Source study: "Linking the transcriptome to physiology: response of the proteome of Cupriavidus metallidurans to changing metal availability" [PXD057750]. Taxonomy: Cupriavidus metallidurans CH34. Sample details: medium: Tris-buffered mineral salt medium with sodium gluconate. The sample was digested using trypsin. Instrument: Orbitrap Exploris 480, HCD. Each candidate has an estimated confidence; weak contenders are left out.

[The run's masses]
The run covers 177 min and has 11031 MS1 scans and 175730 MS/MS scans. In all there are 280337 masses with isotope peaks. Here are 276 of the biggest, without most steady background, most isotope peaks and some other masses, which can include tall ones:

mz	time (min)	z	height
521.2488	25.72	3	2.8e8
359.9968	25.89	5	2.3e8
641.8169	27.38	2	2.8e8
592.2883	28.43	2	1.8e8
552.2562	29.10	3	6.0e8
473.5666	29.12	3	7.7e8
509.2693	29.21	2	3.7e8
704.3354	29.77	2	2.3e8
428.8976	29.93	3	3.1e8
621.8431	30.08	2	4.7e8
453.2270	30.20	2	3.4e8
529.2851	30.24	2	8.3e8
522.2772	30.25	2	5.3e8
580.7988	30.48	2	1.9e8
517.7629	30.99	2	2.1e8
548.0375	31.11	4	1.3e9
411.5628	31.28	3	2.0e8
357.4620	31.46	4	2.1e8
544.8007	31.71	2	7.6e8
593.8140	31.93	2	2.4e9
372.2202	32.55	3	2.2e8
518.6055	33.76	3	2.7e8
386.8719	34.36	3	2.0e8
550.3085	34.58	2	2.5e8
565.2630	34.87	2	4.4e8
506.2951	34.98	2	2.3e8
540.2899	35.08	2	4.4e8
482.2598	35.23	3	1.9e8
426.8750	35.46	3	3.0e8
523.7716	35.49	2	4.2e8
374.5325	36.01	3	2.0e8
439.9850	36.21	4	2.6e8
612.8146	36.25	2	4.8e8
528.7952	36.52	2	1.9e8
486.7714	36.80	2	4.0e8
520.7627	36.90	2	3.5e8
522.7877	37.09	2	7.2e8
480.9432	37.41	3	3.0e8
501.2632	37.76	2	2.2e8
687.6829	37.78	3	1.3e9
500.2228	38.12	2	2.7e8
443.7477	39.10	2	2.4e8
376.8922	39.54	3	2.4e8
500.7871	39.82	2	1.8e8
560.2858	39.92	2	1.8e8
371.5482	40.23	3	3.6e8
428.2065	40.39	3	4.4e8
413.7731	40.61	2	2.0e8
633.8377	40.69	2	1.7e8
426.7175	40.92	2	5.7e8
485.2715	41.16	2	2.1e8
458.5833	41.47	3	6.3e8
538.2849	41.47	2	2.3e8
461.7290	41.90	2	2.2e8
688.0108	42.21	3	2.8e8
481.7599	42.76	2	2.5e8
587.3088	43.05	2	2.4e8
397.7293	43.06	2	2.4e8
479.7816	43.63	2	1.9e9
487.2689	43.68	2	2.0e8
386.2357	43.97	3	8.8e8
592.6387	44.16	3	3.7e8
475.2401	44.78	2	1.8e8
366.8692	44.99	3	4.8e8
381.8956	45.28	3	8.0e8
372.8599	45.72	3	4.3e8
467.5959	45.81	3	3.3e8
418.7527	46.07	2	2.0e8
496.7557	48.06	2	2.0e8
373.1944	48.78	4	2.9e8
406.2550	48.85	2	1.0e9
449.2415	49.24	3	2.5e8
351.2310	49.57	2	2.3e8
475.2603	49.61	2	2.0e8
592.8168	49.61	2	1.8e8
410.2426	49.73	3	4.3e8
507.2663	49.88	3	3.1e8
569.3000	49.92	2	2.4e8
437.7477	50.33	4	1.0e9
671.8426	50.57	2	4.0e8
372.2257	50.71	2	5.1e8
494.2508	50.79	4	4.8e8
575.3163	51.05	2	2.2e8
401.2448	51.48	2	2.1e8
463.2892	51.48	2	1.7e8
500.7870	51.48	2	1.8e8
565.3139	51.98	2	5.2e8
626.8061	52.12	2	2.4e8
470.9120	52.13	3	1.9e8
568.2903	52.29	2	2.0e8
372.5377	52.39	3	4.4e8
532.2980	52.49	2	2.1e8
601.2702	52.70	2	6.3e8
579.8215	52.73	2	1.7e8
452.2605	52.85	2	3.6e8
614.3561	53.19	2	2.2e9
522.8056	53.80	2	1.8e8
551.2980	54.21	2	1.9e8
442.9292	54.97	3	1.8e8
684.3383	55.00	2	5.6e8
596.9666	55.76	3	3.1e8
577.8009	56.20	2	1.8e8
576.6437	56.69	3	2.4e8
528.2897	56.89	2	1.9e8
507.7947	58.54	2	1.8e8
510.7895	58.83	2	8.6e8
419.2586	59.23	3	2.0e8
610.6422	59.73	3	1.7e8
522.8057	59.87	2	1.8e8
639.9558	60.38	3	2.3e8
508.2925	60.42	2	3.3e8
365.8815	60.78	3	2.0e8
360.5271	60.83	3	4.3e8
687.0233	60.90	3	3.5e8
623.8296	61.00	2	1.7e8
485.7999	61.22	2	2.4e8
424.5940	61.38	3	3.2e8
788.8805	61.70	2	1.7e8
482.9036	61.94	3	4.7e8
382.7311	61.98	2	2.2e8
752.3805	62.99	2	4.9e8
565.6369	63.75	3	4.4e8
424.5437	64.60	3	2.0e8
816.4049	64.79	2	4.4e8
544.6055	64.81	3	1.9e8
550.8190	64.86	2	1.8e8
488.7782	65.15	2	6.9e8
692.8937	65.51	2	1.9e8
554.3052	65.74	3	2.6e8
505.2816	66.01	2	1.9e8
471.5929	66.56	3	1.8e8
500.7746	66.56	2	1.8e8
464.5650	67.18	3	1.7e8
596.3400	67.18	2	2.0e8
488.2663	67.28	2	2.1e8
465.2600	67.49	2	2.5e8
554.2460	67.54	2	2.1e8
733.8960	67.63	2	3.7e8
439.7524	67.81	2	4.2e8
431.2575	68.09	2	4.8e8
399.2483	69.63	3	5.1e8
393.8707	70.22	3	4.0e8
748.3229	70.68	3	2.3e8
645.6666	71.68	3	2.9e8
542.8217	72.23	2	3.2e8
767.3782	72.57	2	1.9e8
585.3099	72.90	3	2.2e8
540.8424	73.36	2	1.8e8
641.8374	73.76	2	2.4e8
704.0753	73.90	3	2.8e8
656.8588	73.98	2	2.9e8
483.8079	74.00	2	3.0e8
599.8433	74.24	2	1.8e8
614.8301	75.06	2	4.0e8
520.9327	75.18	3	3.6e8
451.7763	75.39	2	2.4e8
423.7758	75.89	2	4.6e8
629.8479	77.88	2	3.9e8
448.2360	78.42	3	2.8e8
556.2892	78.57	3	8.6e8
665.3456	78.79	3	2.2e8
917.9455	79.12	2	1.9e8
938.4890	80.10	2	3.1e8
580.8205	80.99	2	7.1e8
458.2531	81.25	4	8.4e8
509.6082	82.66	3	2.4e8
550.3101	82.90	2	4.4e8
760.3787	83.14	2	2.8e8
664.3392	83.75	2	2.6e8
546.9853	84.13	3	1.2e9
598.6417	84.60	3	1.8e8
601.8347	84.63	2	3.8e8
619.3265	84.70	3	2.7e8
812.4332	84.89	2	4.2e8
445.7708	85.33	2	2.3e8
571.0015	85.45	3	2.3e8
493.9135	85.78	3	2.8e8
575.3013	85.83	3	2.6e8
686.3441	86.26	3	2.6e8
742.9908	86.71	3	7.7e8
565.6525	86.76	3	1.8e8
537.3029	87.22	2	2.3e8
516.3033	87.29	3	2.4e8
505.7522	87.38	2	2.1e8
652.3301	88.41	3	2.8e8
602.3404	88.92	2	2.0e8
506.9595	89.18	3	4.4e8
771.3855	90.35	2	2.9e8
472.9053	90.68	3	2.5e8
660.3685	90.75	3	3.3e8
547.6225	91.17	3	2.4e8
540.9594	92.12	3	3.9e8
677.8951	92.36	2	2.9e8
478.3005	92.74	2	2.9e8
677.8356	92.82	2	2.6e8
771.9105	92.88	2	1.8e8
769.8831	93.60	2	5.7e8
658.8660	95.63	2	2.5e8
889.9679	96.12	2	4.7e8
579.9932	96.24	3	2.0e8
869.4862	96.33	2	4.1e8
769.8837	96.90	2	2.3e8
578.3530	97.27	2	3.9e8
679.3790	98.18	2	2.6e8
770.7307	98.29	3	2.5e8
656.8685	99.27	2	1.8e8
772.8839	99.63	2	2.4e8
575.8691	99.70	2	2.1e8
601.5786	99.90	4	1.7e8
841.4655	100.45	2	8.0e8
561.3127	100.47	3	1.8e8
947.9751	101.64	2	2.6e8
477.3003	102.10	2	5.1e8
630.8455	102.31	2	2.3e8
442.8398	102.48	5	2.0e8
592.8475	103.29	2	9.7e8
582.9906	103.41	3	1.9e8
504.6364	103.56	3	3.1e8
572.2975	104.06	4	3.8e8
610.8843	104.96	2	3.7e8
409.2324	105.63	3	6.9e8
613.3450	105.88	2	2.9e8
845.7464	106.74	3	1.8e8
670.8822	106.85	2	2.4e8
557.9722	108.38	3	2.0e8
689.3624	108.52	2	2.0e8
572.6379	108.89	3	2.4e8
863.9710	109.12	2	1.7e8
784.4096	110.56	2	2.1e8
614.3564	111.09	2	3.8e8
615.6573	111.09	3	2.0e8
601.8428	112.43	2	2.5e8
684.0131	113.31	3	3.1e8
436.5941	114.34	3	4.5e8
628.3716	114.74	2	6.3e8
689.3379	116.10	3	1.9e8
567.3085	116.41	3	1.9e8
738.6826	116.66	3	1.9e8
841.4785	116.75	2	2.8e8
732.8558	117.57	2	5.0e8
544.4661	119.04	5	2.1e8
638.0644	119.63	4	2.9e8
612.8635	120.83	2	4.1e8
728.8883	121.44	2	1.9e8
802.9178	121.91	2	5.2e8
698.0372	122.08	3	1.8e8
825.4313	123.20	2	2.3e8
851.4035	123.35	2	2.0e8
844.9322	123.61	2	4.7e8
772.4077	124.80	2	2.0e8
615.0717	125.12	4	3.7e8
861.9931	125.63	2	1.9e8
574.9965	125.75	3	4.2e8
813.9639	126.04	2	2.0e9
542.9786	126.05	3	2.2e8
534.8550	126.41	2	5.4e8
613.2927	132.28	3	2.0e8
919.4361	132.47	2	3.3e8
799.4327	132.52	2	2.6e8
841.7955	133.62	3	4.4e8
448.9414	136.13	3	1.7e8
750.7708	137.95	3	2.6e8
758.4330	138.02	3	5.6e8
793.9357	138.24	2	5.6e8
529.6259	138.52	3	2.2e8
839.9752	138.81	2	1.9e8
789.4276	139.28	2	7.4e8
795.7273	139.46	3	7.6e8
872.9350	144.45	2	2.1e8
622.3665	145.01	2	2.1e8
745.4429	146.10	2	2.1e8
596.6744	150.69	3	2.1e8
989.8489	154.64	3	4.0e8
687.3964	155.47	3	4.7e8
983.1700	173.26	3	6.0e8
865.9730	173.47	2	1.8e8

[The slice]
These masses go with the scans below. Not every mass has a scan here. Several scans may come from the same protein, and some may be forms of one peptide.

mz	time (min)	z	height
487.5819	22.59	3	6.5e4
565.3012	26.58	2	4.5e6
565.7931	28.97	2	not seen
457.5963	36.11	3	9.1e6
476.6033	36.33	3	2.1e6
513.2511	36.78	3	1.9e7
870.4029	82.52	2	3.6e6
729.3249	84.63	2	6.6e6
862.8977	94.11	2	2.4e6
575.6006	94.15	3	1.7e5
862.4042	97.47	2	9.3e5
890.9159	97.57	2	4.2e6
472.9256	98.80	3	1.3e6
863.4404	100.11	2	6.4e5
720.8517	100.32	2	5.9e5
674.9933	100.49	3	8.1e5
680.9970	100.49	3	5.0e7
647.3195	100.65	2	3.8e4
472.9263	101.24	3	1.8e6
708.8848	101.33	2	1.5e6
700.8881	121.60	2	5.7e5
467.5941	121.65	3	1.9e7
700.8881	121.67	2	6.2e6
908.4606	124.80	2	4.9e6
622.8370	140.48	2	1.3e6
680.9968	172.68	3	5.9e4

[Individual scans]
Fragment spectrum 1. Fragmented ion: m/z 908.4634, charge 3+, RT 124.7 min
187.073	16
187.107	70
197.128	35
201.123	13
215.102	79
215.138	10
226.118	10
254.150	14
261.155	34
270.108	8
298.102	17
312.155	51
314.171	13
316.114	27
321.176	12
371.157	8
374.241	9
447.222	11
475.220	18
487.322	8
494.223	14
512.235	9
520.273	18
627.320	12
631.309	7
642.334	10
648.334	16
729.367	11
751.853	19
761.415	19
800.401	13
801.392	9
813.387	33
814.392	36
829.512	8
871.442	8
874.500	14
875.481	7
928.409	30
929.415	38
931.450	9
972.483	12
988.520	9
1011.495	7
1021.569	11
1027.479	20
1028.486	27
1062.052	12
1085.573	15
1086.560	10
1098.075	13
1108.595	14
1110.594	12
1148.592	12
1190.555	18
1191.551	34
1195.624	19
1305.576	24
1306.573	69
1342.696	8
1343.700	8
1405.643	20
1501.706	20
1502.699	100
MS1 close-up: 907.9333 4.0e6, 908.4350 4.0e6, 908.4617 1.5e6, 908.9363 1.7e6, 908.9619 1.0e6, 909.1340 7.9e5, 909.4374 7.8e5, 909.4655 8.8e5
Identified fragments: [(261.155, "y2 +NK"), (374.241, "y3 +I"), (487.322, "y4 +L"), (829.512, "y7 +KDV"), (988.520, "y17^2+"), (1062.052, "y18^2+ +F"), (187.073, "b2 +EG"), (316.114, "b3 +E"), (1195.624, "y21-18^2+"), (298.102, "b3-18"), (512.235, "b5-18")]
Putative peptide: EGELTAFADDDFKLDQVKDVLINK
Chance of being right: 0.90
Next best: none in contention
Protein: Nucleotide-binding protein Rmet_2899 (Rmet_2899, Q1LJA4)
Looks chimeric with: DVVPVDYVDGEFTFGR [z=2] - b2 215.102, b3 314.171, y5 627.320, y7 813.387, y8 928.409, y9 1027.479, y11 1305.576

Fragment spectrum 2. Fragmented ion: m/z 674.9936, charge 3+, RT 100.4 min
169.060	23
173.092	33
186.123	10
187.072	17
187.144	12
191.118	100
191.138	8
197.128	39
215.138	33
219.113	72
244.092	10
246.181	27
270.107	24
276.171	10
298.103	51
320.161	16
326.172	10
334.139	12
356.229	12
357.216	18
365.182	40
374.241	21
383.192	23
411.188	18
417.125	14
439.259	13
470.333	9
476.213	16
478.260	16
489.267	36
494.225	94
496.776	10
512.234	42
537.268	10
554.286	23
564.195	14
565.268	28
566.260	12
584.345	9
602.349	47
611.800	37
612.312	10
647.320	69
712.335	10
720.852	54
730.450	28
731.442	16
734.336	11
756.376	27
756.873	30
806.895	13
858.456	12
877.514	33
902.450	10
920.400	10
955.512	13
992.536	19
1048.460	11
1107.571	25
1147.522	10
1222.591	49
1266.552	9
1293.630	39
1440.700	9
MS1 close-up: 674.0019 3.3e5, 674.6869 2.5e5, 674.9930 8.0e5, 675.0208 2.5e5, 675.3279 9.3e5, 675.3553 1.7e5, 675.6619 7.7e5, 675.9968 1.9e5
Identified fragments: [(246.181, "y2 +VK"), (374.241, "y3 +Q"), (489.267, "y4 +D"), (602.349, "y5 +L"), (730.450, "y6 +K"), (877.514, "y7 +F"), (439.259, "y7^2+"), (992.536, "y8 +D"), (496.776, "y8^2+"), (1107.571, "y9 +D"), (554.286, "y9^2+"), (1222.591, "y10 +D"), (611.800, "y10^2+"), (1293.630, "y11 +A"), (647.320, "y11^2+"), (1440.700, "y12 +F"), (720.852, "y12^2+"), (756.376, "y13^2+ +A"), (806.895, "y14^2+ +T"), (169.060, "b2 +[Glu->pyro-Glu]-EG"), (298.103, "b3 +E"), (411.188, "b4 +L"), (512.234, "b5 +T"), (356.229, "y3-18"), (357.216, "y3-17"), (584.345, "y5-18"), (494.225, "b5-18"), (565.268, "b6-18"), (712.335, "b7-18"), (270.107, "a3"), (383.192, "a4"), (173.092, "internal TA"), (187.072, "internal GE"), (187.144, "internal LT-28"), (191.118, "internal AF-28"), (197.128, "internal LT-18"), (215.138, "internal LT"), (219.113, "internal AF"), (244.092, "internal DQ"), (276.171, "internal FK"), (320.161, "internal TAF"), (334.139, "internal FAD"), (417.125, "internal ADDD"), (756.873, "y13^2+ 13C")]
Putative peptide: [Glu->pyro-Glu]-EGELTAFADDDFKLDQVK
Chance of being right: 0.70
Next best: none in contention
Protein: Nucleotide-binding protein Rmet_2899 (Rmet_2899, Q1LJA4), if the peptide is right

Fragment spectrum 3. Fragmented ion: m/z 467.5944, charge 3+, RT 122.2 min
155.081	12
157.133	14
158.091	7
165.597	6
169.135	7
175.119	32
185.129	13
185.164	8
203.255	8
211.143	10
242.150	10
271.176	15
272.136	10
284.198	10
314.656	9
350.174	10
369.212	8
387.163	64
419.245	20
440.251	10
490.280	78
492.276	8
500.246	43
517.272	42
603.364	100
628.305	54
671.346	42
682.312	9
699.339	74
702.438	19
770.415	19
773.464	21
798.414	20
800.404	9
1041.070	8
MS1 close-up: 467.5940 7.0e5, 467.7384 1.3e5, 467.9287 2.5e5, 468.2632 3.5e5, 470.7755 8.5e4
Identified fragments: [(175.119, "y1 +R"), (419.245, "y3 +ML"), (490.280, "y4 +A"), (603.364, "y5 +I"), (702.438, "y6 +V"), (773.464, "y7 +A"), (272.136, "b2 +RD"), (387.163, "b3 +D"), (500.246, "b4 +L"), (628.305, "b5 +Q"), (314.656, "b5^2+"), (699.339, "b6 +A"), (350.174, "b6^2+"), (798.414, "b7 +V"), (158.091, "y1-17"), (271.176, "y2-17"), (682.312, "b6-17"), (671.346, "a6"), (770.415, "a7"), (157.133, "internal IA-28"), (185.129, "internal IA"), (242.150, "internal LQ"), (284.198, "internal AVI")]
Putative peptide: RDDLQAVIAMLR
Chance of being right: 0.99
Next best: none in contention
Protein: Nucleotide-binding protein Rmet_2899 (Rmet_2899, Q1LJA4)

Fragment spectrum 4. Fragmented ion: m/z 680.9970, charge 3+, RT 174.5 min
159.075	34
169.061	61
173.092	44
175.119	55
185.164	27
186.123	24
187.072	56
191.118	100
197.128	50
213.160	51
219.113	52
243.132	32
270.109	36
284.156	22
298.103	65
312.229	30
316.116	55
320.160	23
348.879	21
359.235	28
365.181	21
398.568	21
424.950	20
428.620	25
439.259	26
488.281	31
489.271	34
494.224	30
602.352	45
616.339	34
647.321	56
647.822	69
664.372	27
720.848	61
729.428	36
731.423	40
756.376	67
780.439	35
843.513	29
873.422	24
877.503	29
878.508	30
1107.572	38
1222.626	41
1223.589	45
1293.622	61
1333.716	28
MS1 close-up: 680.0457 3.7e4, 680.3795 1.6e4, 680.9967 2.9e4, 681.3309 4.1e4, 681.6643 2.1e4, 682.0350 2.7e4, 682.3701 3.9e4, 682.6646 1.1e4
Compared with scan 1, the neutral mass is about 682.40 Da lighter. Shared peaks include that scan's b2 and b3. Moved by the same mass, divided by the ion's charge: that scan's y17^2+ to 647.321 (y11^2+ here), y18^2+ to 720.848 (y12^2+ here).
Identified fragments: [(489.271, "y4"), (602.352, "y5 +L"), (877.503, "y7 +FK"), (439.259, "y7^2+"), (1107.572, "y9 +DD"), (1293.622, "y11 +AD"), (647.321, "y11^2+"), (720.848, "y12^2+ +F"), (756.376, "y13^2+ +A"), (187.072, "b2 +EG"), (316.116, "b3 +E"), (169.061, "b2-18"), (298.103, "b3-18"), (159.075, "a2"), (320.160, "internal TAF"), (647.822, "y11^2+ 13C"), (878.508, "y7 13C")]
Putative peptide: EGELTAFADDDFKLDQVK
Chance of being right: 0.99
Next best: none in contention
Protein: Nucleotide-binding protein Rmet_2899 (Rmet_2899, Q1LJA4)

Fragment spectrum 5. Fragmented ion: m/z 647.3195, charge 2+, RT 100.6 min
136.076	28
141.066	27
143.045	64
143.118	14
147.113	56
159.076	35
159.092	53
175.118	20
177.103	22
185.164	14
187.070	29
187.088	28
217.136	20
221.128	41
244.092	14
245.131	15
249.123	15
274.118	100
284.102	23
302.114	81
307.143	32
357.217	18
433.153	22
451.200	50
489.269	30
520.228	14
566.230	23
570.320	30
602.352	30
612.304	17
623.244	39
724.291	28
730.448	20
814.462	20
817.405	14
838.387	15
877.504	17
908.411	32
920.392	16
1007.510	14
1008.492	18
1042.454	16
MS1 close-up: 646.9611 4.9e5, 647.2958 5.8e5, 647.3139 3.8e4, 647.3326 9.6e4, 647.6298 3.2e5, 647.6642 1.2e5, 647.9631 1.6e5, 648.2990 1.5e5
Relative to scan 4, the neutral mass is about 747.34 Da lighter. The peaks in common include that scan's y4, y5 and y7.
Identified fragments: [(147.113, "y1 +K"), (489.269, "y4 +DQV"), (602.352, "y5 +L"), (730.448, "y6 +K"), (877.504, "y7 +F"), (187.070, "b2 +AD"), (920.392, "b8"), (357.217, "y3-17"), (159.076, "a2")]
Putative peptide: ADDDFKLDQVK
Chance of being right: 0.99
Next best: none in contention
Protein: Nucleotide-binding protein Rmet_2899 (Rmet_2899, Q1LJA4)

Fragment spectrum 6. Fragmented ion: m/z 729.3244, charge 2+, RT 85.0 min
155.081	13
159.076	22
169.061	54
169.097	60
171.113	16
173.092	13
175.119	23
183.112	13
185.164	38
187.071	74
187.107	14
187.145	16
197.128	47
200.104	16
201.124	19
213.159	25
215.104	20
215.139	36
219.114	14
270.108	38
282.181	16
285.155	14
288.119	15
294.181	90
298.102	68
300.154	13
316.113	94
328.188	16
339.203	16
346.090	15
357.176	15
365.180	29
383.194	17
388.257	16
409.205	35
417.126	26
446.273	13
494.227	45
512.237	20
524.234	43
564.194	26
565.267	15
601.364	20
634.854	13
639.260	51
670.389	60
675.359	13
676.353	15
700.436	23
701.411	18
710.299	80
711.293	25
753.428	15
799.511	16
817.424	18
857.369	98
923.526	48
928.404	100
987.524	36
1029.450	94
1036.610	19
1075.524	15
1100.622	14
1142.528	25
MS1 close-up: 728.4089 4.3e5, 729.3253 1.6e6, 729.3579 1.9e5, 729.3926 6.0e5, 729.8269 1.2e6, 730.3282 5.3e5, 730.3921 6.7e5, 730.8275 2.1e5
Relative to scan 4, this peptide measures about 583.33 Da lighter. Recurring here: that scan's b2 and b3. Moved by the same mass: scan 4's y9 to 524.234 (y4 here), y11 to 710.299 (y6 here).
Identified fragments: [(294.181, "y2 +FK"), (409.205, "y3 +D"), (524.234, "y4 +D"), (639.260, "y5 +D"), (710.299, "y6 +A"), (857.369, "y7 +F"), (928.404, "y8 +A"), (1029.450, "y9 +T"), (1142.528, "y10 +L"), (187.071, "b2 +EG"), (316.113, "b3 +E"), (169.061, "b2-18"), (298.102, "b3-18"), (512.237, "b5-18"), (159.076, "a2"), (288.119, "a3"), (155.081, "internal TA-18"), (173.092, "internal TA"), (187.145, "internal LT-28"), (197.128, "internal LT-18"), (215.139, "internal LT"), (219.114, "internal AF"), (300.154, "internal GEL"), (346.090, "internal DDD"), (417.126, "internal ADDD")]
Putative peptide: EGELTAFADDDFK
Chance of being right: 0.99
Next best: none in contention
Protein: Nucleotide-binding protein Rmet_2899 (Rmet_2899, Q1LJA4)
Looks chimeric with: STPALGLM[Oxidation]PGEVIR [z=2] - y1 175.119, b4 357.176, y6 670.389, y7 817.424, y9 987.524

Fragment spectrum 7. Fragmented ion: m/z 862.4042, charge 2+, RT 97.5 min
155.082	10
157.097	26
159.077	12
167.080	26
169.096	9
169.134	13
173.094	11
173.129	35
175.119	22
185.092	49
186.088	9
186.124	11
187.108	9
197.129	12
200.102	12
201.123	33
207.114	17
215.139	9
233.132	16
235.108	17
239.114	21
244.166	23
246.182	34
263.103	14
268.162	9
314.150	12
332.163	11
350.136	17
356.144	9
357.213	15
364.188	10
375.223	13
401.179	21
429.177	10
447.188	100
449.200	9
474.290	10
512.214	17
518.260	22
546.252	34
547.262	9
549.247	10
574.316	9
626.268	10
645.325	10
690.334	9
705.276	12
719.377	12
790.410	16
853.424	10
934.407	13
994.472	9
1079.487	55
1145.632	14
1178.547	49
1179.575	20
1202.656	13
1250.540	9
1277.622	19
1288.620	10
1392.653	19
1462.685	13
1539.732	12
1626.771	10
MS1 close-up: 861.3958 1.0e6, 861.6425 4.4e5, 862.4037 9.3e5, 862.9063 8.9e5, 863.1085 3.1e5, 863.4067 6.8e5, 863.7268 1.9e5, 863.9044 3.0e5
Identified fragments: [(246.182, "y2 +VK"), (375.223, "y3 +E"), (474.290, "y4 +V"), (719.377, "y6 +NM"), (790.410, "y7 +A"), (1079.487, "y9 +C[Carbamidomethyl]E"), (1178.547, "y10 +V"), (1277.622, "y11 +V"), (1392.653, "y12 +D"), (1539.732, "y13 +F"), (1626.771, "y14 +S"), (185.092, "b2 +PS"), (332.163, "b3 +F"), (447.188, "b4 +D"), (546.252, "b5 +V"), (645.325, "b6 +V"), (934.407, "b8 +C[Carbamidomethyl]E"), (1250.540, "b11 +ANM"), (357.213, "y3-18"), (167.080, "b2-18"), (314.150, "b3-18"), (429.177, "b4-18"), (157.097, "a2"), (518.260, "a5"), (186.088, "internal AN"), (207.114, "internal SF-28"), (235.108, "internal SF"), (263.103, "internal FD"), (350.136, "internal SFD"), (449.200, "internal SFDV")]
Putative peptide: PSFDVVC[Carbamidomethyl]EANMVEVK
Chance of being right: 0.99
Next best: none in contention
Protein: Nucleotide-binding protein Rmet_2899 (Rmet_2899, Q1LJA4)

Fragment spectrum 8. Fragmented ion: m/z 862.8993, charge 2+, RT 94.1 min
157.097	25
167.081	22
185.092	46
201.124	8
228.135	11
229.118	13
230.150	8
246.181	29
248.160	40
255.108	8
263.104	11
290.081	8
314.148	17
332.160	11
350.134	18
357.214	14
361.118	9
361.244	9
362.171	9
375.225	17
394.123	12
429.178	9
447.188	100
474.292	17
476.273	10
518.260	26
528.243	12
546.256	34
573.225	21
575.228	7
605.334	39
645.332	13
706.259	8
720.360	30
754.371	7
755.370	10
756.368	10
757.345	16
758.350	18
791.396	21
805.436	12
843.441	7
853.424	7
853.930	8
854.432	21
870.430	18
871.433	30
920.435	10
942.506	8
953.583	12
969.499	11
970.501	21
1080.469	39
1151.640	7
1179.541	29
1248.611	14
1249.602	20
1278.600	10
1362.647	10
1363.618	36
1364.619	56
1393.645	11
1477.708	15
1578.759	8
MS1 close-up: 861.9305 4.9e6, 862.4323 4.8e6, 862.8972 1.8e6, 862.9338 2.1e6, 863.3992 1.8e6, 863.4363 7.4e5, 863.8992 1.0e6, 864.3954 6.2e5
Relative to scan 7, this peptide measures about 0.99 Da heavier. Recurring here: scan 7's b2, b3, b4, b5, y2, y3 and y4. Shifted by that mass: scan 7's y6 to 720.360, y7 to 791.396, y9 to 1080.469, y10 to 1179.541, y11 to 1278.600.
Identified fragments: [(246.181, "y2 +VK"), (375.225, "y3 +E"), (474.292, "y4 +V"), (605.334, "y5 +M"), (720.360, "y6 +N[Deamidated]"), (791.396, "y7 +A"), (920.435, "y8 +E"), (1080.469, "y9 +C[Carbamidomethyl]"), (1179.541, "y10 +V"), (1278.600, "y11 +V"), (1393.645, "y12 +D"), (185.092, "b2 +PS"), (332.160, "b3 +F"), (447.188, "b4 +D"), (546.256, "b5 +V"), (357.214, "y3-18"), (167.081, "b2-18"), (314.148, "b3-18"), (429.178, "b4-18"), (528.243, "b5-18"), (157.097, "a2"), (518.260, "a5"), (201.124, "internal VE-28"), (229.118, "internal VE"), (263.104, "internal FD"), (290.081, "internal C[Carbamidomethyl]E"), (350.134, "internal SFD"), (361.118, "internal C[Carbamidomethyl]EA"), (362.171, "internal FDV")]
Putative peptide: PSFDVVC[Carbamidomethyl]EAN[Deamidated]MVEVK
Chance of being right: 0.99
Next best: none in contention
Protein: Nucleotide-binding protein Rmet_2899 (Rmet_2899, Q1LJA4)

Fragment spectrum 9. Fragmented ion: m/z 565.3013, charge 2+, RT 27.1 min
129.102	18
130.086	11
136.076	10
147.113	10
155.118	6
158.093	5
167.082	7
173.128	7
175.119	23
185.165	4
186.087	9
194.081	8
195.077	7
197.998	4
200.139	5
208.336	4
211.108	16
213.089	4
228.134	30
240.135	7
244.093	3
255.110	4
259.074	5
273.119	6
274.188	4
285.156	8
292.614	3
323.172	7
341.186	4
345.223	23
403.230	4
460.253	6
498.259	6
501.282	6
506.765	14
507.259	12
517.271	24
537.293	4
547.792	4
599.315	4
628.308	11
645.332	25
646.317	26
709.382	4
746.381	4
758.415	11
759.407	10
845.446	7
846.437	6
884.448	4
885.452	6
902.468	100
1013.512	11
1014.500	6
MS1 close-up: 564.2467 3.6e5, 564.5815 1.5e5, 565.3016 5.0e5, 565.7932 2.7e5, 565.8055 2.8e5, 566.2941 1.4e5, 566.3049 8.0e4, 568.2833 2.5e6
Identified fragments: [(175.119, "y1 +R"), (274.188, "y2 +V"), (345.223, "y3 +A"), (460.253, "y4 +D"), (517.271, "y5 +G"), (645.332, "y6 +Q"), (323.172, "y6^2+"), (758.415, "y7 +I"), (845.446, "y8 +S"), (902.468, "y9 +G"), (228.134, "b2 +VQ"), (285.156, "b3 +G"), (158.093, "y1-17"), (628.308, "y6-17"), (884.448, "y9-18"), (885.452, "y9-17"), (1013.512, "y10-17"), (506.765, "y10-18^2+"), (507.259, "y10-17^2+"), (211.108, "b2-17"), (200.139, "a2"), (186.087, "internal QG"), (244.093, "internal GDA"), (255.110, "internal QGS-18"), (273.119, "internal QGS")]
Putative peptide: VQGSIQGDAVR
Chance of being right: 0.99
Next best: none in contention
Protein: Nucleotide-binding protein Rmet_2899 (Rmet_2899, Q1LJA4)

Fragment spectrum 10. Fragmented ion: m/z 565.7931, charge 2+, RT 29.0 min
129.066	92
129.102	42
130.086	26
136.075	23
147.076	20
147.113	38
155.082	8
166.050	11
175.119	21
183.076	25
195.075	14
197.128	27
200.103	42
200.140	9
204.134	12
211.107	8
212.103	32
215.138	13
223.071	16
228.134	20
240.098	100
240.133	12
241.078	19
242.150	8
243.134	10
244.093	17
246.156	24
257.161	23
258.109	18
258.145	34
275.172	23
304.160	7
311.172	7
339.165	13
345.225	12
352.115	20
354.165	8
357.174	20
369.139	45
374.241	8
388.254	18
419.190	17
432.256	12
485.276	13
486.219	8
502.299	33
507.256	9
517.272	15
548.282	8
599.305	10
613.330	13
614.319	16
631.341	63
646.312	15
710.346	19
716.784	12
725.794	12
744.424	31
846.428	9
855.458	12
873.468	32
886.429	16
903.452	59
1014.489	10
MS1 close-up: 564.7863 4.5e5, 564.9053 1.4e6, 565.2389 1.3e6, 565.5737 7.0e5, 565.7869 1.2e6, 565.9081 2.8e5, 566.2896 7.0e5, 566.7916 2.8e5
Relative to scan 9, this peptide measures about 0.98 Da heavier. Shared peaks include scan 9's b2, y1, y3 and y5. Moved by the same mass: that scan's y6 to 646.312, y8 to 846.428, y9 to 903.452.
Identified fragments: [(175.119, "y1 +R"), (345.225, "y3 +AV"), (517.272, "y5 +GD"), (646.312, "y6 +Q[Deamidated]"), (846.428, "y8 +SI"), (903.452, "y9 +G"), (228.134, "b2 +VQ"), (485.276, "b5 +GSI"), (614.319, "b6 +Q[Deamidated]"), (886.429, "y9-17"), (1014.489, "y10-17"), (507.256, "y10-18^2+"), (211.107, "b2-17"), (200.140, "a2"), (257.161, "a3")]
Putative peptide: VQGSIQ[Deamidated]GDAVR
Chance of being right: 0.90
Next best: none in contention
Protein: Nucleotide-binding protein Rmet_2899 (Rmet_2899, Q1LJA4)
Looks chimeric with: EQEIENLQK [z=2] - y1 147.113, b2 258.109, y2 275.172, y3 388.254, y4 502.299, y5 631.341, y6 744.424, y7 873.468

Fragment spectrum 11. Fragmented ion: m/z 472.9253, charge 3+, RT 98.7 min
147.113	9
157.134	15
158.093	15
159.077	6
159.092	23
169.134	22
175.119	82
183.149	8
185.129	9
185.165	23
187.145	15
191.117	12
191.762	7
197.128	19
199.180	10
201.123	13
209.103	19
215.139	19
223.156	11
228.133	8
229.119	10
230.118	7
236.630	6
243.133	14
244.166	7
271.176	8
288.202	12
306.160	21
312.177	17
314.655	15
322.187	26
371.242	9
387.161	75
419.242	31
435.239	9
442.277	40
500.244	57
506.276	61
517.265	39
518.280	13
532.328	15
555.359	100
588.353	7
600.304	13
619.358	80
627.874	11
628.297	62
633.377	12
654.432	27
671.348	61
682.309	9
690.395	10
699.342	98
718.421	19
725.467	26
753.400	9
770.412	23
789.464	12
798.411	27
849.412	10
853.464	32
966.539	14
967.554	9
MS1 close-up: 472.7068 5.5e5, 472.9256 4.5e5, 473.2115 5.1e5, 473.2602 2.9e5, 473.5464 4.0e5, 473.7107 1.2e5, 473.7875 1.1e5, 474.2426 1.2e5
Relative to scan 3, this peptide measures about 15.99 Da heavier. Recurring here: scan 3's b3, b4, b5, b5^2+, b6, b7 and y1. Moved by the same mass: that scan's y3 to 435.239, y4 to 506.276, y5 to 619.358, y6 to 718.421, y7 to 789.464.
Identified fragments: [(175.119, "y1 +R"), (288.202, "y2 +L"), (435.239, "y3 +M[Oxidation]"), (506.276, "y4 +A"), (619.358, "y5 +I"), (718.421, "y6 +V"), (789.464, "y7 +A"), (387.161, "b3 +RDD"), (500.244, "b4 +L"), (628.297, "b5 +Q"), (314.655, "b5^2+"), (699.342, "b6 +A"), (798.411, "b7 +V"), (158.093, "y1-17"), (271.176, "y2-17"), (371.242, "y3-64"), (442.277, "y4-64"), (555.359, "y5-64"), (654.432, "y6-64"), (725.467, "y7-64"), (682.309, "b6-17"), (671.348, "a6"), (770.412, "a7"), (157.134, "internal IA-28"), (185.129, "internal IA"), (201.123, "internal DL-28"), (229.119, "internal DL")]
Putative peptide: RDDLQAVIAM[Oxidation]LR
Chance of being right: 0.99
Next best: none in contention
Protein: Nucleotide-binding protein Rmet_2899 (Rmet_2899, Q1LJA4)

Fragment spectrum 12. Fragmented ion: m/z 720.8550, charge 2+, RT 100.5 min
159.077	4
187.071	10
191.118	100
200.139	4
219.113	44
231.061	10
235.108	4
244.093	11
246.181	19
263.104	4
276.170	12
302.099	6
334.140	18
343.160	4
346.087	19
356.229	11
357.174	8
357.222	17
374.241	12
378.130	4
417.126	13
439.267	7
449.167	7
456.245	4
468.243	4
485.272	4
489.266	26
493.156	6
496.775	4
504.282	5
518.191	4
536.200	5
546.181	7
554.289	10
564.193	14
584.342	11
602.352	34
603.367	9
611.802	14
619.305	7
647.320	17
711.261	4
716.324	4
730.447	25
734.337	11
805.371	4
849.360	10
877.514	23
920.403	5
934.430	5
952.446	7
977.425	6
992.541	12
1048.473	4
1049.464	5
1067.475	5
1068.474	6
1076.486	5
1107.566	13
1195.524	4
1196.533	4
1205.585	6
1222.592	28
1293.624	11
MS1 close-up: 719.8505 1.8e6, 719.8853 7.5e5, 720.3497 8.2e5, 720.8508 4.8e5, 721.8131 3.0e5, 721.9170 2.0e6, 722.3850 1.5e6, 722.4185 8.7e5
Compared with scan 5, this peptide measures about 147.07 Da heavier. Recurring here: that scan's y4, y5, y6 and y7. Shifted by that mass: scan 5's b2 to 334.140 (b3 here), b8 to 1067.475 (b9 here).
Identified fragments: [(246.181, "y2 +VK"), (374.241, "y3 +Q"), (489.266, "y4 +D"), (602.352, "y5 +L"), (730.447, "y6 +K"), (877.514, "y7 +F"), (992.541, "y8 +D"), (496.775, "y8^2+"), (1107.566, "y9 +D"), (554.289, "y9^2+"), (1222.592, "y10 +D"), (611.802, "y10^2+"), (1293.624, "y11 +A"), (647.320, "y11^2+"), (219.113, "b2 +FA"), (334.140, "b3 +D"), (449.167, "b4 +D"), (564.193, "b5 +D"), (711.261, "b6 +F"), (952.446, "b8 +KL"), (1067.475, "b9 +D"), (1195.524, "b10 +Q"), (356.229, "y3-18"), (584.342, "y5-18"), (546.181, "b5-18"), (934.430, "b8-18"), (1049.464, "b9-18"), (191.118, "a2"), (536.200, "a5"), (159.077, "internal AD-28"), (187.071, "internal AD"), (231.061, "internal DD"), (235.108, "internal DF-28"), (244.093, "internal DQ"), (263.104, "internal DF"), (276.170, "internal FK"), (302.099, "internal ADD"), (343.160, "internal DQV"), (346.087, "internal DDD"), (357.174, "internal LDQ"), (378.130, "internal DDF"), (417.126, "internal ADDD"), (456.245, "internal LDQV"), (485.272, "internal KLDQ"), (493.156, "internal DDDF"), (504.282, "internal DFKL"), (1068.474, "b9 13C"), (1196.533, "b10 13C")]
Putative peptide: FADDDFKLDQVK
Chance of being right: 0.99
Next best: none in contention
Protein: Nucleotide-binding protein Rmet_2899 (Rmet_2899, Q1LJA4)

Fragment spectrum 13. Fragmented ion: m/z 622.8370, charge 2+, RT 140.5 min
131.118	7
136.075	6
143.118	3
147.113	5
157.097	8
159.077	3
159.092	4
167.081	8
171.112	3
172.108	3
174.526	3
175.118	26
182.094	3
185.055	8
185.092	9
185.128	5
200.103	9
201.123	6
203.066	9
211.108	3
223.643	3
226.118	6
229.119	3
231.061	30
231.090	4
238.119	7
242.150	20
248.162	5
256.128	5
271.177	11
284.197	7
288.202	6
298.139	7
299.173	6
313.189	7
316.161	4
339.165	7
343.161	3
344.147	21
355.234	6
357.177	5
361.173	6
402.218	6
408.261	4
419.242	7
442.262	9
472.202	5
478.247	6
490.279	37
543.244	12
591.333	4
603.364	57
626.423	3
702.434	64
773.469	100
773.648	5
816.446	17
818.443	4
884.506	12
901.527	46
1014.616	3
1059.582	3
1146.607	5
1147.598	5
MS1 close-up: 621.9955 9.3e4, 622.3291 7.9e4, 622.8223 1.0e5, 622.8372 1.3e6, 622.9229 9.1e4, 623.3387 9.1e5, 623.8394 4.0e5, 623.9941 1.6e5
Compared with scan 3, the neutral mass is about 156.10 Da lighter. Shared peaks include scan 3's y1, y3, y4, y5, y6 and y7. Moved by the same mass: scan 3's b3 to 231.061 (b2 here), b4 to 344.147 (b3 here), b5 to 472.202 (b4 here), b6 to 543.244 (b5 here).
Identified fragments: [(175.118, "y1 +R"), (288.202, "y2 +L"), (419.242, "y3 +M"), (490.279, "y4 +A"), (603.364, "y5 +I"), (702.434, "y6 +V"), (773.469, "y7 +A"), (901.527, "y8 +Q"), (1014.616, "y9 +L"), (231.061, "b2 +DD"), (344.147, "b3 +L"), (472.202, "b4 +Q"), (543.244, "b5 +A"), (271.177, "y2-17"), (402.218, "y3-17"), (884.506, "y8-17"), (203.066, "a2"), (143.118, "internal AV-28"), (171.112, "internal AV"), (172.108, "internal QA-28"), (185.128, "internal IA"), (200.103, "internal QA"), (201.123, "internal DL-28"), (229.119, "internal DL"), (242.150, "internal LQ"), (284.197, "internal AVI"), (299.173, "internal QAV"), (313.189, "internal LQA"), (355.234, "internal AVIA"), (357.177, "internal DLQ")]
Putative peptide: DDLQAVIAMLR
Chance of being right: 0.99
Next best: none in contention
Protein: Nucleotide-binding protein Rmet_2899 (Rmet_2899, Q1LJA4)

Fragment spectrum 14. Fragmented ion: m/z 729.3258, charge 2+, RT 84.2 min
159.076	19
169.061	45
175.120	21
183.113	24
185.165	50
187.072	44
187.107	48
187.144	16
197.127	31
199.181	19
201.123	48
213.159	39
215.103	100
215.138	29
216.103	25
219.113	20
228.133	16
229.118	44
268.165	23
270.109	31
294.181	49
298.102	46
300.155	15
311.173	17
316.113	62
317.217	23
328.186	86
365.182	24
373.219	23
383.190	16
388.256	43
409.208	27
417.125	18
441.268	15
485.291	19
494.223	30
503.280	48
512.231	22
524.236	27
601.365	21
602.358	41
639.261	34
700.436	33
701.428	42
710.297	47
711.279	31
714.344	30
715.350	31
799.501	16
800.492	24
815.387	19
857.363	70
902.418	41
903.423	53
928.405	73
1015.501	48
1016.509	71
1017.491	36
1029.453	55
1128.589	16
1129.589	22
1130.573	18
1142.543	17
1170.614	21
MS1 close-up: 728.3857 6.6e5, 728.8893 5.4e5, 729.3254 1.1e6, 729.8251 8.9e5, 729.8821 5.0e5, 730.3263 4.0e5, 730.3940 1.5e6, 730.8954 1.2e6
The same precursor as scan 6. The peaks in common include that scan's y3, y4, y5, y6, y7, y8, y9 and y10.
Identified fragments: [(294.181, "y2 +FK"), (409.208, "y3 +D"), (524.236, "y4 +D"), (639.261, "y5 +D"), (710.297, "y6 +A"), (857.363, "y7 +F"), (928.405, "y8 +A"), (1029.453, "y9 +T"), (1142.543, "y10 +L"), (187.072, "b2 +EG"), (316.113, "b3 +E"), (169.061, "b2-18"), (298.102, "b3-18"), (512.231, "b5-18"), (159.076, "a2"), (300.155, "internal GEL"), (417.125, "internal ADDD")]
Putative peptide: EGELTAFADDDFK
Chance of being right: 0.99
Next best: none in contention
Protein: Nucleotide-binding protein Rmet_2899 (Rmet_2899, Q1LJA4)

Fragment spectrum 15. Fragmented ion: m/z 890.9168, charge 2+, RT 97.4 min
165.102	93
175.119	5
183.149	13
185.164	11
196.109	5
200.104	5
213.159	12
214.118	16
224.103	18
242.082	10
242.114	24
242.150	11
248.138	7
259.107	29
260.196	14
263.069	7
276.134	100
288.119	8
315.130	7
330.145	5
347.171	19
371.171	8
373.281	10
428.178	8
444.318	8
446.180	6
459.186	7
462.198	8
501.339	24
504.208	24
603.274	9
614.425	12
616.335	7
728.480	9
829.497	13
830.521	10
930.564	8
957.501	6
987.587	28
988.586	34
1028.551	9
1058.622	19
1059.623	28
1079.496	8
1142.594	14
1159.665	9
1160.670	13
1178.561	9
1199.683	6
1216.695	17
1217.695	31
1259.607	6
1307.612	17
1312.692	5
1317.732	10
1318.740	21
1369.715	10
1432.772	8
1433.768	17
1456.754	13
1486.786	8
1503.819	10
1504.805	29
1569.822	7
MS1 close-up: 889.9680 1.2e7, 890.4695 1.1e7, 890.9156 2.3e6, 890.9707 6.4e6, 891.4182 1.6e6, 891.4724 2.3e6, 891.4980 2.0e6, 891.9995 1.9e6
Identified fragments: [(1079.496, "y9"), (1178.561, "y10 +V"), (242.114, "b2 +[Carbamidomethyl]-PS"), (504.208, "b4 +FD"), (603.274, "b5 +V"), (1259.607, "y11-18"), (224.103, "b2-18"), (371.171, "b3-18"), (214.118, "a2")]
Putative peptide: [Carbamidomethyl]-PSFDVVC[Carbamidomethyl]EANMVEVK
Chance of being right: 0.35
Next best: none in contention
Protein: Nucleotide-binding protein Rmet_2899 (Rmet_2899, Q1LJA4), if the peptide is right

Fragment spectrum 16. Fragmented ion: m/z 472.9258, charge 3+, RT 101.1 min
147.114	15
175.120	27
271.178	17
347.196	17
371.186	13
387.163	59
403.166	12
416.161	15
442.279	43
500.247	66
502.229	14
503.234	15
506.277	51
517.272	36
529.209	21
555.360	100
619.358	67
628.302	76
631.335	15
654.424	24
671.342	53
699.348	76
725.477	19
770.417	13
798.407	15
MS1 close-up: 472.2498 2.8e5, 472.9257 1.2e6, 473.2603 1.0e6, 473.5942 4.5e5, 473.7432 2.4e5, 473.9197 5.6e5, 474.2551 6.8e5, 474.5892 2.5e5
Same precursor as scan 11, but 2 min later. Recurring here: that scan's b3, b4, b5, b6, b7, y1, y4 and y5.
Identified fragments: [(175.120, "y1 +R"), (506.277, "y4 +AM[Oxidation]L"), (619.358, "y5 +I"), (387.163, "b3 +RDD"), (500.247, "b4 +L"), (628.302, "b5 +Q"), (699.348, "b6 +A"), (798.407, "b7 +V"), (271.178, "y2-17"), (442.279, "y4-64"), (555.360, "y5-64"), (770.417, "a7")]
Putative peptide: RDDLQAVIAM[Oxidation]LR
Chance of being right: 0.99
Next best: none in contention
Protein: Nucleotide-binding protein Rmet_2899 (Rmet_2899, Q1LJA4)

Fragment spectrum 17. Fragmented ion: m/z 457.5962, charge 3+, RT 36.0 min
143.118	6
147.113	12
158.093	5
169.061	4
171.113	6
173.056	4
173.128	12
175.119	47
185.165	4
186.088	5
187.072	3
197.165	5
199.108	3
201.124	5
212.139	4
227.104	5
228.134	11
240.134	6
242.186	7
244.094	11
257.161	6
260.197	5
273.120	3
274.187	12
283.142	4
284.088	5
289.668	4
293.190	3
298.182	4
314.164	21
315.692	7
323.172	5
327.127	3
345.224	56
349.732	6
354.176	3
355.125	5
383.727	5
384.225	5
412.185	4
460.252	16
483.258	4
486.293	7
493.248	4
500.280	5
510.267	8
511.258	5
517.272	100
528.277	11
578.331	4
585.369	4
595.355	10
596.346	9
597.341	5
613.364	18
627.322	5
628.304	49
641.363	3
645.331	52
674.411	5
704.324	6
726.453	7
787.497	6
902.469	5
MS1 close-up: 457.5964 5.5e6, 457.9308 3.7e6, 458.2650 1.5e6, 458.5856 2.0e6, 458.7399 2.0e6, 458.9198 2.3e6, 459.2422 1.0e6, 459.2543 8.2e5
Compared with scan 9, this peptide measures about 241.18 Da heavier. Recurring here: scan 9's y1, y2, y3, y4, y5, y6, y6^2+ and y9.
Identified fragments: [(175.119, "y1 +R"), (274.187, "y2 +V"), (345.224, "y3 +A"), (460.252, "y4 +D"), (517.272, "y5 +G"), (645.331, "y6 +Q"), (323.172, "y6^2+"), (902.469, "y9 +GSI"), (242.186, "b2 +IK"), (613.364, "b6"), (726.453, "b7 +I"), (158.093, "y1-17"), (257.161, "y2-17"), (627.322, "y6-18"), (628.304, "y6-17"), (314.164, "y6-18^2+"), (595.355, "b6-18"), (298.182, "b6-18^2+"), (585.369, "a6"), (143.118, "internal AV-28"), (171.113, "internal AV"), (173.056, "internal GD"), (173.128, "internal SI-28"), (186.088, "internal QG"), (187.072, "internal DA"), (201.124, "internal SI"), (228.134, "internal VQ"), (244.094, "internal GDA"), (273.120, "internal QGS")]
Putative peptide: IKVQGSIQGDAVR
Chance of being right: 0.99
Next best: none in contention
Protein: Nucleotide-binding protein Rmet_2899 (Rmet_2899, Q1LJA4)

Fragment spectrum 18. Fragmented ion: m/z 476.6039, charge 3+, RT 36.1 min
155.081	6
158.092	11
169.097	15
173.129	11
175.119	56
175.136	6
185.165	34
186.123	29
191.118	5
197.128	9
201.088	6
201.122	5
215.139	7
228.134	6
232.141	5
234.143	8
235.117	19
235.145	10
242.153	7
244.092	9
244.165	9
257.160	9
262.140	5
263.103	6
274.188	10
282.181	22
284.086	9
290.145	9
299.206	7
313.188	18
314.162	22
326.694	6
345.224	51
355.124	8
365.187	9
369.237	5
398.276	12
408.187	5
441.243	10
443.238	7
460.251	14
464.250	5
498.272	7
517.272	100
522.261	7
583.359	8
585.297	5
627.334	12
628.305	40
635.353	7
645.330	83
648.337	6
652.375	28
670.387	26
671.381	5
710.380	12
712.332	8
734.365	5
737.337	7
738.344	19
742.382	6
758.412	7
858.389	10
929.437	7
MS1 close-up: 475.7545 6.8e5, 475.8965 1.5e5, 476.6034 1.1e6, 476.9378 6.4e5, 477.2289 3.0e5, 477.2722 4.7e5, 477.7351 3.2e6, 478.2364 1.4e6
Identified fragments: [(175.119, "y1 +R"), (274.188, "y2 +V"), (345.224, "y3 +A"), (460.251, "y4 +D"), (517.272, "y5 +G"), (645.330, "y6 +Q"), (758.412, "y7 +I"), (299.206, "b2 +[Carbamidomethyl]-IK"), (398.276, "b3 +V"), (583.359, "b5 +QG"), (670.387, "b6 +S"), (158.092, "y1-17"), (257.160, "y2-17"), (628.305, "y6-17"), (314.162, "y6-18^2+"), (282.181, "b2-17"), (652.375, "b6-18"), (326.694, "b6-18^2+"), (173.129, "internal SI-28"), (201.122, "internal SI"), (228.134, "internal VQ"), (244.092, "internal GDA")]
Putative peptide: [Carbamidomethyl]-IKVQGSIQGDAVR
Chance of being right: 0.35
Next best: IK[Carbamidomethyl]VQGSIQGDAVR [0.35]
Protein: Nucleotide-binding protein Rmet_2899 (Rmet_2899, Q1LJA4), if the peptide is right

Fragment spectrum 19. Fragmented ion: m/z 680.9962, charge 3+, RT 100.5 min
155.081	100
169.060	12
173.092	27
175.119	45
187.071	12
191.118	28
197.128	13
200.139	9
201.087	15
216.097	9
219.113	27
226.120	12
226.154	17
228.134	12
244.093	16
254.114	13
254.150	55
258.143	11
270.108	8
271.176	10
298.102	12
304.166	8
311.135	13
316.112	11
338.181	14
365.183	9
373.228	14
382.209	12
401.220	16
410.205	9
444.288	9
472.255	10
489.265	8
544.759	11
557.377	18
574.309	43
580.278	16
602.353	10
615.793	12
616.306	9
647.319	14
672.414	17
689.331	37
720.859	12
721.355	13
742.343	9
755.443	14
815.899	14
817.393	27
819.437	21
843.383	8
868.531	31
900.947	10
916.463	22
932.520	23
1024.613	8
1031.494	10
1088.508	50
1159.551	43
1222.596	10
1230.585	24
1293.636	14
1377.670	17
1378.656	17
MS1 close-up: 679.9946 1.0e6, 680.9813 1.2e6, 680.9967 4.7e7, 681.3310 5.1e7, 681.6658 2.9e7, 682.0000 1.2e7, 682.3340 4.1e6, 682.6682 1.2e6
Same precursor as scan 4, but 74 min earlier. Shared peaks include scan 4's b2, b3, y4, y5, y11, y11^2+ and y12^2+.
Identified fragments: [(489.265, "y4"), (602.353, "y5 +L"), (1222.596, "y10"), (1293.636, "y11 +A"), (647.319, "y11^2+"), (720.859, "y12^2+ +F"), (187.071, "b2 +EG"), (316.112, "b3 +E"), (169.060, "b2-18"), (298.102, "b3-18"), (721.355, "y12^2+ 13C")]
Putative peptide: EGELTAFADDDFKLDQVK
Chance of being right: 0.90
Next best: none in contention
Protein: Nucleotide-binding protein Rmet_2899 (Rmet_2899, Q1LJA4)

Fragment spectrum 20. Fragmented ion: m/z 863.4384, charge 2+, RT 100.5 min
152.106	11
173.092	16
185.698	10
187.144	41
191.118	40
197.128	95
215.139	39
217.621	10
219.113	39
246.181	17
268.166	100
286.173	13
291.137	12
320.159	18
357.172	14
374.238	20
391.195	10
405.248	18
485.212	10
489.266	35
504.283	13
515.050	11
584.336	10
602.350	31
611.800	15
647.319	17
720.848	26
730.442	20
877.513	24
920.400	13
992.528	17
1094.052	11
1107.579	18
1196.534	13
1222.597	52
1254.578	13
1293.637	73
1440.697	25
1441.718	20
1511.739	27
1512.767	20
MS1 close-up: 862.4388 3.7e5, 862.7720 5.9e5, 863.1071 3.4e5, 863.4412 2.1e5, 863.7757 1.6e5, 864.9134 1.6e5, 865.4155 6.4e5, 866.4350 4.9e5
Relative to scan 12, this peptide measures about 285.17 Da heavier. Recurring here: that scan's y6, y7, y8, y9, y10, y10^2+, y11 and y11^2+. Moved by the same mass: scan 12's b2 to 504.283 (b5 here).
Identified fragments: [(246.181, "y2 +VK"), (374.238, "y3 +Q"), (489.266, "y4 +D"), (602.350, "y5 +L"), (730.442, "y6 +K"), (877.513, "y7 +F"), (992.528, "y8 +D"), (1107.579, "y9 +D"), (1222.597, "y10 +D"), (611.800, "y10^2+"), (1293.637, "y11 +A"), (647.319, "y11^2+"), (1440.697, "y12 +F"), (720.848, "y12^2+"), (1511.739, "y13 +A"), (215.139, "b2 +LT"), (286.173, "b3 +A"), (504.283, "b5 +FA"), (584.336, "y5-18"), (197.128, "b2-18"), (268.166, "b3-18"), (187.144, "a2"), (173.092, "internal TA"), (191.118, "internal AF-28"), (219.113, "internal AF"), (320.159, "internal TAF"), (391.195, "internal DFK")]
Putative peptide: LTAFADDDFKLDQVK
Chance of being right: 0.99
Next best: none in contention
Protein: Nucleotide-binding protein Rmet_2899 (Rmet_2899, Q1LJA4)

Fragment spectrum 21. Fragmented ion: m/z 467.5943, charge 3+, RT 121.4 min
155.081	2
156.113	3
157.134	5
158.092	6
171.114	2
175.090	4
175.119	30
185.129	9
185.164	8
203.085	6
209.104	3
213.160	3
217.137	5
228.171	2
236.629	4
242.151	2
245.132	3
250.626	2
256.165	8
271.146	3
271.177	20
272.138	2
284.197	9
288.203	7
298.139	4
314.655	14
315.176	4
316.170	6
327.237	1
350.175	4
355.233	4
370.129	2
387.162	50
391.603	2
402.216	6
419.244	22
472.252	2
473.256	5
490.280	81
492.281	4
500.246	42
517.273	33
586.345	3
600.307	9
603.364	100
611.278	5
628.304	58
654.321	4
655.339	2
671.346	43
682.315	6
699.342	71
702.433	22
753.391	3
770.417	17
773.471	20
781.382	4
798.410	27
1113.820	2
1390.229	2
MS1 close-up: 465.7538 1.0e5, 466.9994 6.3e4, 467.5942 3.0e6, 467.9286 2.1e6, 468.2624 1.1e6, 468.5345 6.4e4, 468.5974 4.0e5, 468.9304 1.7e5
The same precursor as scan 3. Shared peaks include scan 3's b6^2+, b7, y1, y3, y4, y5, y6 and y7.
Identified fragments: [(175.119, "y1 +R"), (288.203, "y2 +L"), (419.244, "y3 +M"), (490.280, "y4 +A"), (603.364, "y5 +I"), (702.433, "y6 +V"), (773.471, "y7 +A"), (272.138, "b2 +RD"), (387.162, "b3 +D"), (500.246, "b4 +L"), (250.626, "b4^2+"), (628.304, "b5 +Q"), (314.655, "b5^2+"), (699.342, "b6 +A"), (350.175, "b6^2+"), (798.410, "b7 +V"), (158.092, "y1-17"), (271.177, "y2-17"), (402.216, "y3-17"), (473.256, "y4-17"), (611.278, "b5-17"), (682.315, "b6-17"), (781.382, "b7-17"), (472.252, "a4"), (600.307, "a5"), (671.346, "a6"), (770.417, "a7"), (157.134, "internal IA-28"), (171.114, "internal AV"), (175.090, "internal AM-28"), (185.129, "internal IA"), (185.164, "internal VI-28"), (203.085, "internal AM"), (213.160, "internal VI"), (217.137, "internal ML-28"), (242.151, "internal LQ"), (245.132, "internal ML"), (284.197, "internal AVI"), (316.170, "internal IAM"), (355.233, "internal AVIA")]
Putative peptide: RDDLQAVIAMLR
Chance of being right: 0.99
Next best: none in contention
Protein: Nucleotide-binding protein Rmet_2899 (Rmet_2899, Q1LJA4)

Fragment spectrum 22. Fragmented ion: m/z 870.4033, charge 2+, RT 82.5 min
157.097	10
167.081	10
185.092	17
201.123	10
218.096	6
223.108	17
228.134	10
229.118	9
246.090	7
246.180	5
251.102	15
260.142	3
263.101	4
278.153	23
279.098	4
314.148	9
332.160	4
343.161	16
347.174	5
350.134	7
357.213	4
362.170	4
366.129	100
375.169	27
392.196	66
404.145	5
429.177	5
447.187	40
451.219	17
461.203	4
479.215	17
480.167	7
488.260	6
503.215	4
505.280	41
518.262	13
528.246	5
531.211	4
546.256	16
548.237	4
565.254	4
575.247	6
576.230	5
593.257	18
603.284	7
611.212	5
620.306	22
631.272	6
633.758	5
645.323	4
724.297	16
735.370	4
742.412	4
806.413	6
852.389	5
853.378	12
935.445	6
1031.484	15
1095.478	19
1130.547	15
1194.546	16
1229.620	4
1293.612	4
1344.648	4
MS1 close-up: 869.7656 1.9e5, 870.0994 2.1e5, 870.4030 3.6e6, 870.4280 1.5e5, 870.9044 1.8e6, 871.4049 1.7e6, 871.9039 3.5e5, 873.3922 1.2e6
Relative to scan 7, this peptide measures about 16.00 Da heavier. Shared peaks include that scan's b2, b3, b4, b5, b6 and y2. Moved by the same mass: that scan's y6 to 735.370, y7 to 806.413, y9 to 1095.478, y10 to 1194.546, y11 to 1293.612.
Identified fragments: [(246.180, "y2 +VK"), (735.370, "y6"), (806.413, "y7 +A"), (935.445, "y8 +E"), (1095.478, "y9 +C[Carbamidomethyl]"), (548.237, "y9^2+"), (1194.546, "y10 +V"), (1293.612, "y11 +V"), (185.092, "b2 +PS"), (332.160, "b3 +F"), (447.187, "b4 +D"), (546.256, "b5 +V"), (645.323, "b6 +V"), (357.213, "y3-18"), (742.412, "y7-64"), (1031.484, "y9-64"), (1130.547, "y10-64"), (1229.620, "y11-64"), (1344.648, "y12-64"), (167.081, "b2-18"), (314.148, "b3-18"), (429.177, "b4-18"), (528.246, "b5-18"), (157.097, "a2"), (518.262, "a5"), (350.134, "internal SFD"), (362.170, "internal FDV")]
Putative peptide: PSFDVVC[Carbamidomethyl]EANM[Oxidation]VEVK
Chance of being right: 0.99
Next best: none in contention
Protein: Nucleotide-binding protein Rmet_2899 (Rmet_2899, Q1LJA4)

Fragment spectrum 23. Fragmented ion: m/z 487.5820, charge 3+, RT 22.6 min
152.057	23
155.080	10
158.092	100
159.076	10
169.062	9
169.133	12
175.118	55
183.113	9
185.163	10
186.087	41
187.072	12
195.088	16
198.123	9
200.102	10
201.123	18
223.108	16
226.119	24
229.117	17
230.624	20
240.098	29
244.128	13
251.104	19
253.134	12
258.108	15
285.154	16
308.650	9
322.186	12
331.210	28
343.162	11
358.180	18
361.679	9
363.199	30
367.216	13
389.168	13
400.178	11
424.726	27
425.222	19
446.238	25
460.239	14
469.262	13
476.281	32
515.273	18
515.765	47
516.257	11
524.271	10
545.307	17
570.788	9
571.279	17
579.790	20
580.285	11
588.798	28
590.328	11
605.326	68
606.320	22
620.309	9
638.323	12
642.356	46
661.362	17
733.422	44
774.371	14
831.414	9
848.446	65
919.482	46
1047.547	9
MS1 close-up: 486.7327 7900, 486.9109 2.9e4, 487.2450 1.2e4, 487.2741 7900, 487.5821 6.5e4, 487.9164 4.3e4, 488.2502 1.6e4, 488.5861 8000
Identified fragments: [(175.118, "y1 +R"), (363.199, "y3 +ST"), (476.281, "y4 +I"), (605.326, "y5 +E"), (733.422, "y6 +K"), (367.216, "y6^2+"), (848.446, "y7 +N[Deamidated]"), (424.726, "y7^2+"), (919.482, "y8 +A"), (460.239, "y8^2+"), (1047.547, "y9 +Q"), (524.271, "y9^2+"), (588.798, "y10^2+ +E"), (638.323, "y11^2+ +V"), (186.087, "b2 +NA"), (285.154, "b3 +V"), (831.414, "y7-17"), (515.273, "y9-18^2+"), (515.765, "y9-17^2+"), (579.790, "y10-18^2+"), (580.285, "y10-17^2+"), (169.062, "b2-17"), (158.092, "a2"), (159.076, "internal AN[Deamidated]-28"), (183.113, "internal IS-18"), (187.072, "internal AN[Deamidated]"), (200.102, "internal QA"), (201.123, "internal IS"), (229.117, "internal VE"), (240.098, "internal EQ-18"), (244.128, "internal N[Deamidated]K"), (258.108, "internal EQ")]
Putative peptide: NAVEQAN[Deamidated]KEISTR
Chance of being right: 0.99
Next best: none in contention
Protein: Nucleotide-binding protein Rmet_2899 (Rmet_2899, Q1LJA4)

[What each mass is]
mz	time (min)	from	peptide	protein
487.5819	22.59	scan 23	NAVEQAN[Deamidated]KEISTR	Rmet_2899
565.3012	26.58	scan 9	VQGSIQGDAVR	Rmet_2899
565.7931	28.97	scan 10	VQGSIQ[Deamidated]GDAVR	Rmet_2899
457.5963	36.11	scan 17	IKVQGSIQGDAVR	Rmet_2899
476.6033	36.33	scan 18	[Carbamidomethyl]-IKVQGSIQGDAVR (only a guess)	Rmet_2899, if the peptide is right
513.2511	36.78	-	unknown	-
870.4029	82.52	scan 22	PSFDVVC[Carbamidomethyl]EANM[Oxidation]VEVK	Rmet_2899
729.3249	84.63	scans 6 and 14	EGELTAFADDDFK	Rmet_2899
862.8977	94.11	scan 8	PSFDVVC[Carbamidomethyl]EAN[Deamidated]MVEVK	Rmet_2899
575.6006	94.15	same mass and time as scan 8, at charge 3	PSFDVVC[Carbamidomethyl]EAN[Deamidated]MVEVK	Rmet_2899
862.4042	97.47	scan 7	PSFDVVC[Carbamidomethyl]EANMVEVK	Rmet_2899
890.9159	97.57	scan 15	[Carbamidomethyl]-PSFDVVC[Carbamidomethyl]EANMVEVK (only a guess)	Rmet_2899, if the peptide is right
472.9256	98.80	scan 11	RDDLQAVIAM[Oxidation]LR	Rmet_2899
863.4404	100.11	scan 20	LTAFADDDFKLDQVK	Rmet_2899
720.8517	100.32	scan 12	FADDDFKLDQVK	Rmet_2899
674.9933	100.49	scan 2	[Glu->pyro-Glu]-EGELTAFADDDFKLDQVK (uncertain)	Rmet_2899, if the peptide is right
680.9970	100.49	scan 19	EGELTAFADDDFKLDQVK	Rmet_2899
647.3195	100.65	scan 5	ADDDFKLDQVK	Rmet_2899
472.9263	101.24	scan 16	RDDLQAVIAM[Oxidation]LR	Rmet_2899
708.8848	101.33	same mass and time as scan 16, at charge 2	RDDLQAVIAM[Oxidation]LR	Rmet_2899
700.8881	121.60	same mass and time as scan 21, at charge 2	RDDLQAVIAMLR	Rmet_2899
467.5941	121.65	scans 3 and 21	RDDLQAVIAMLR	Rmet_2899
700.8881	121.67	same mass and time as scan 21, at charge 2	RDDLQAVIAMLR	Rmet_2899
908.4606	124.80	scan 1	EGELTAFADDDFKLDQVKDVLINK	Rmet_2899
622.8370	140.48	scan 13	DDLQAVIAMLR	Rmet_2899
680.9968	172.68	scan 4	EGELTAFADDDFKLDQVK	Rmet_2899

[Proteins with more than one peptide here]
- Scans 1, 3, 4, 5, 6, 7, 8, 9, 10, 11, 12, 13, 14, 16, 17, 19, 20, 21, 22 and 23: 12 peptides of Nucleotide-binding protein Rmet_2899 (Rmet_2899, Q1LJA4). These scans cover residues 2-29, 43-66, 117-129 and 135-146 of its 161 residues. Scans 2, 15 and 18 may belong here too.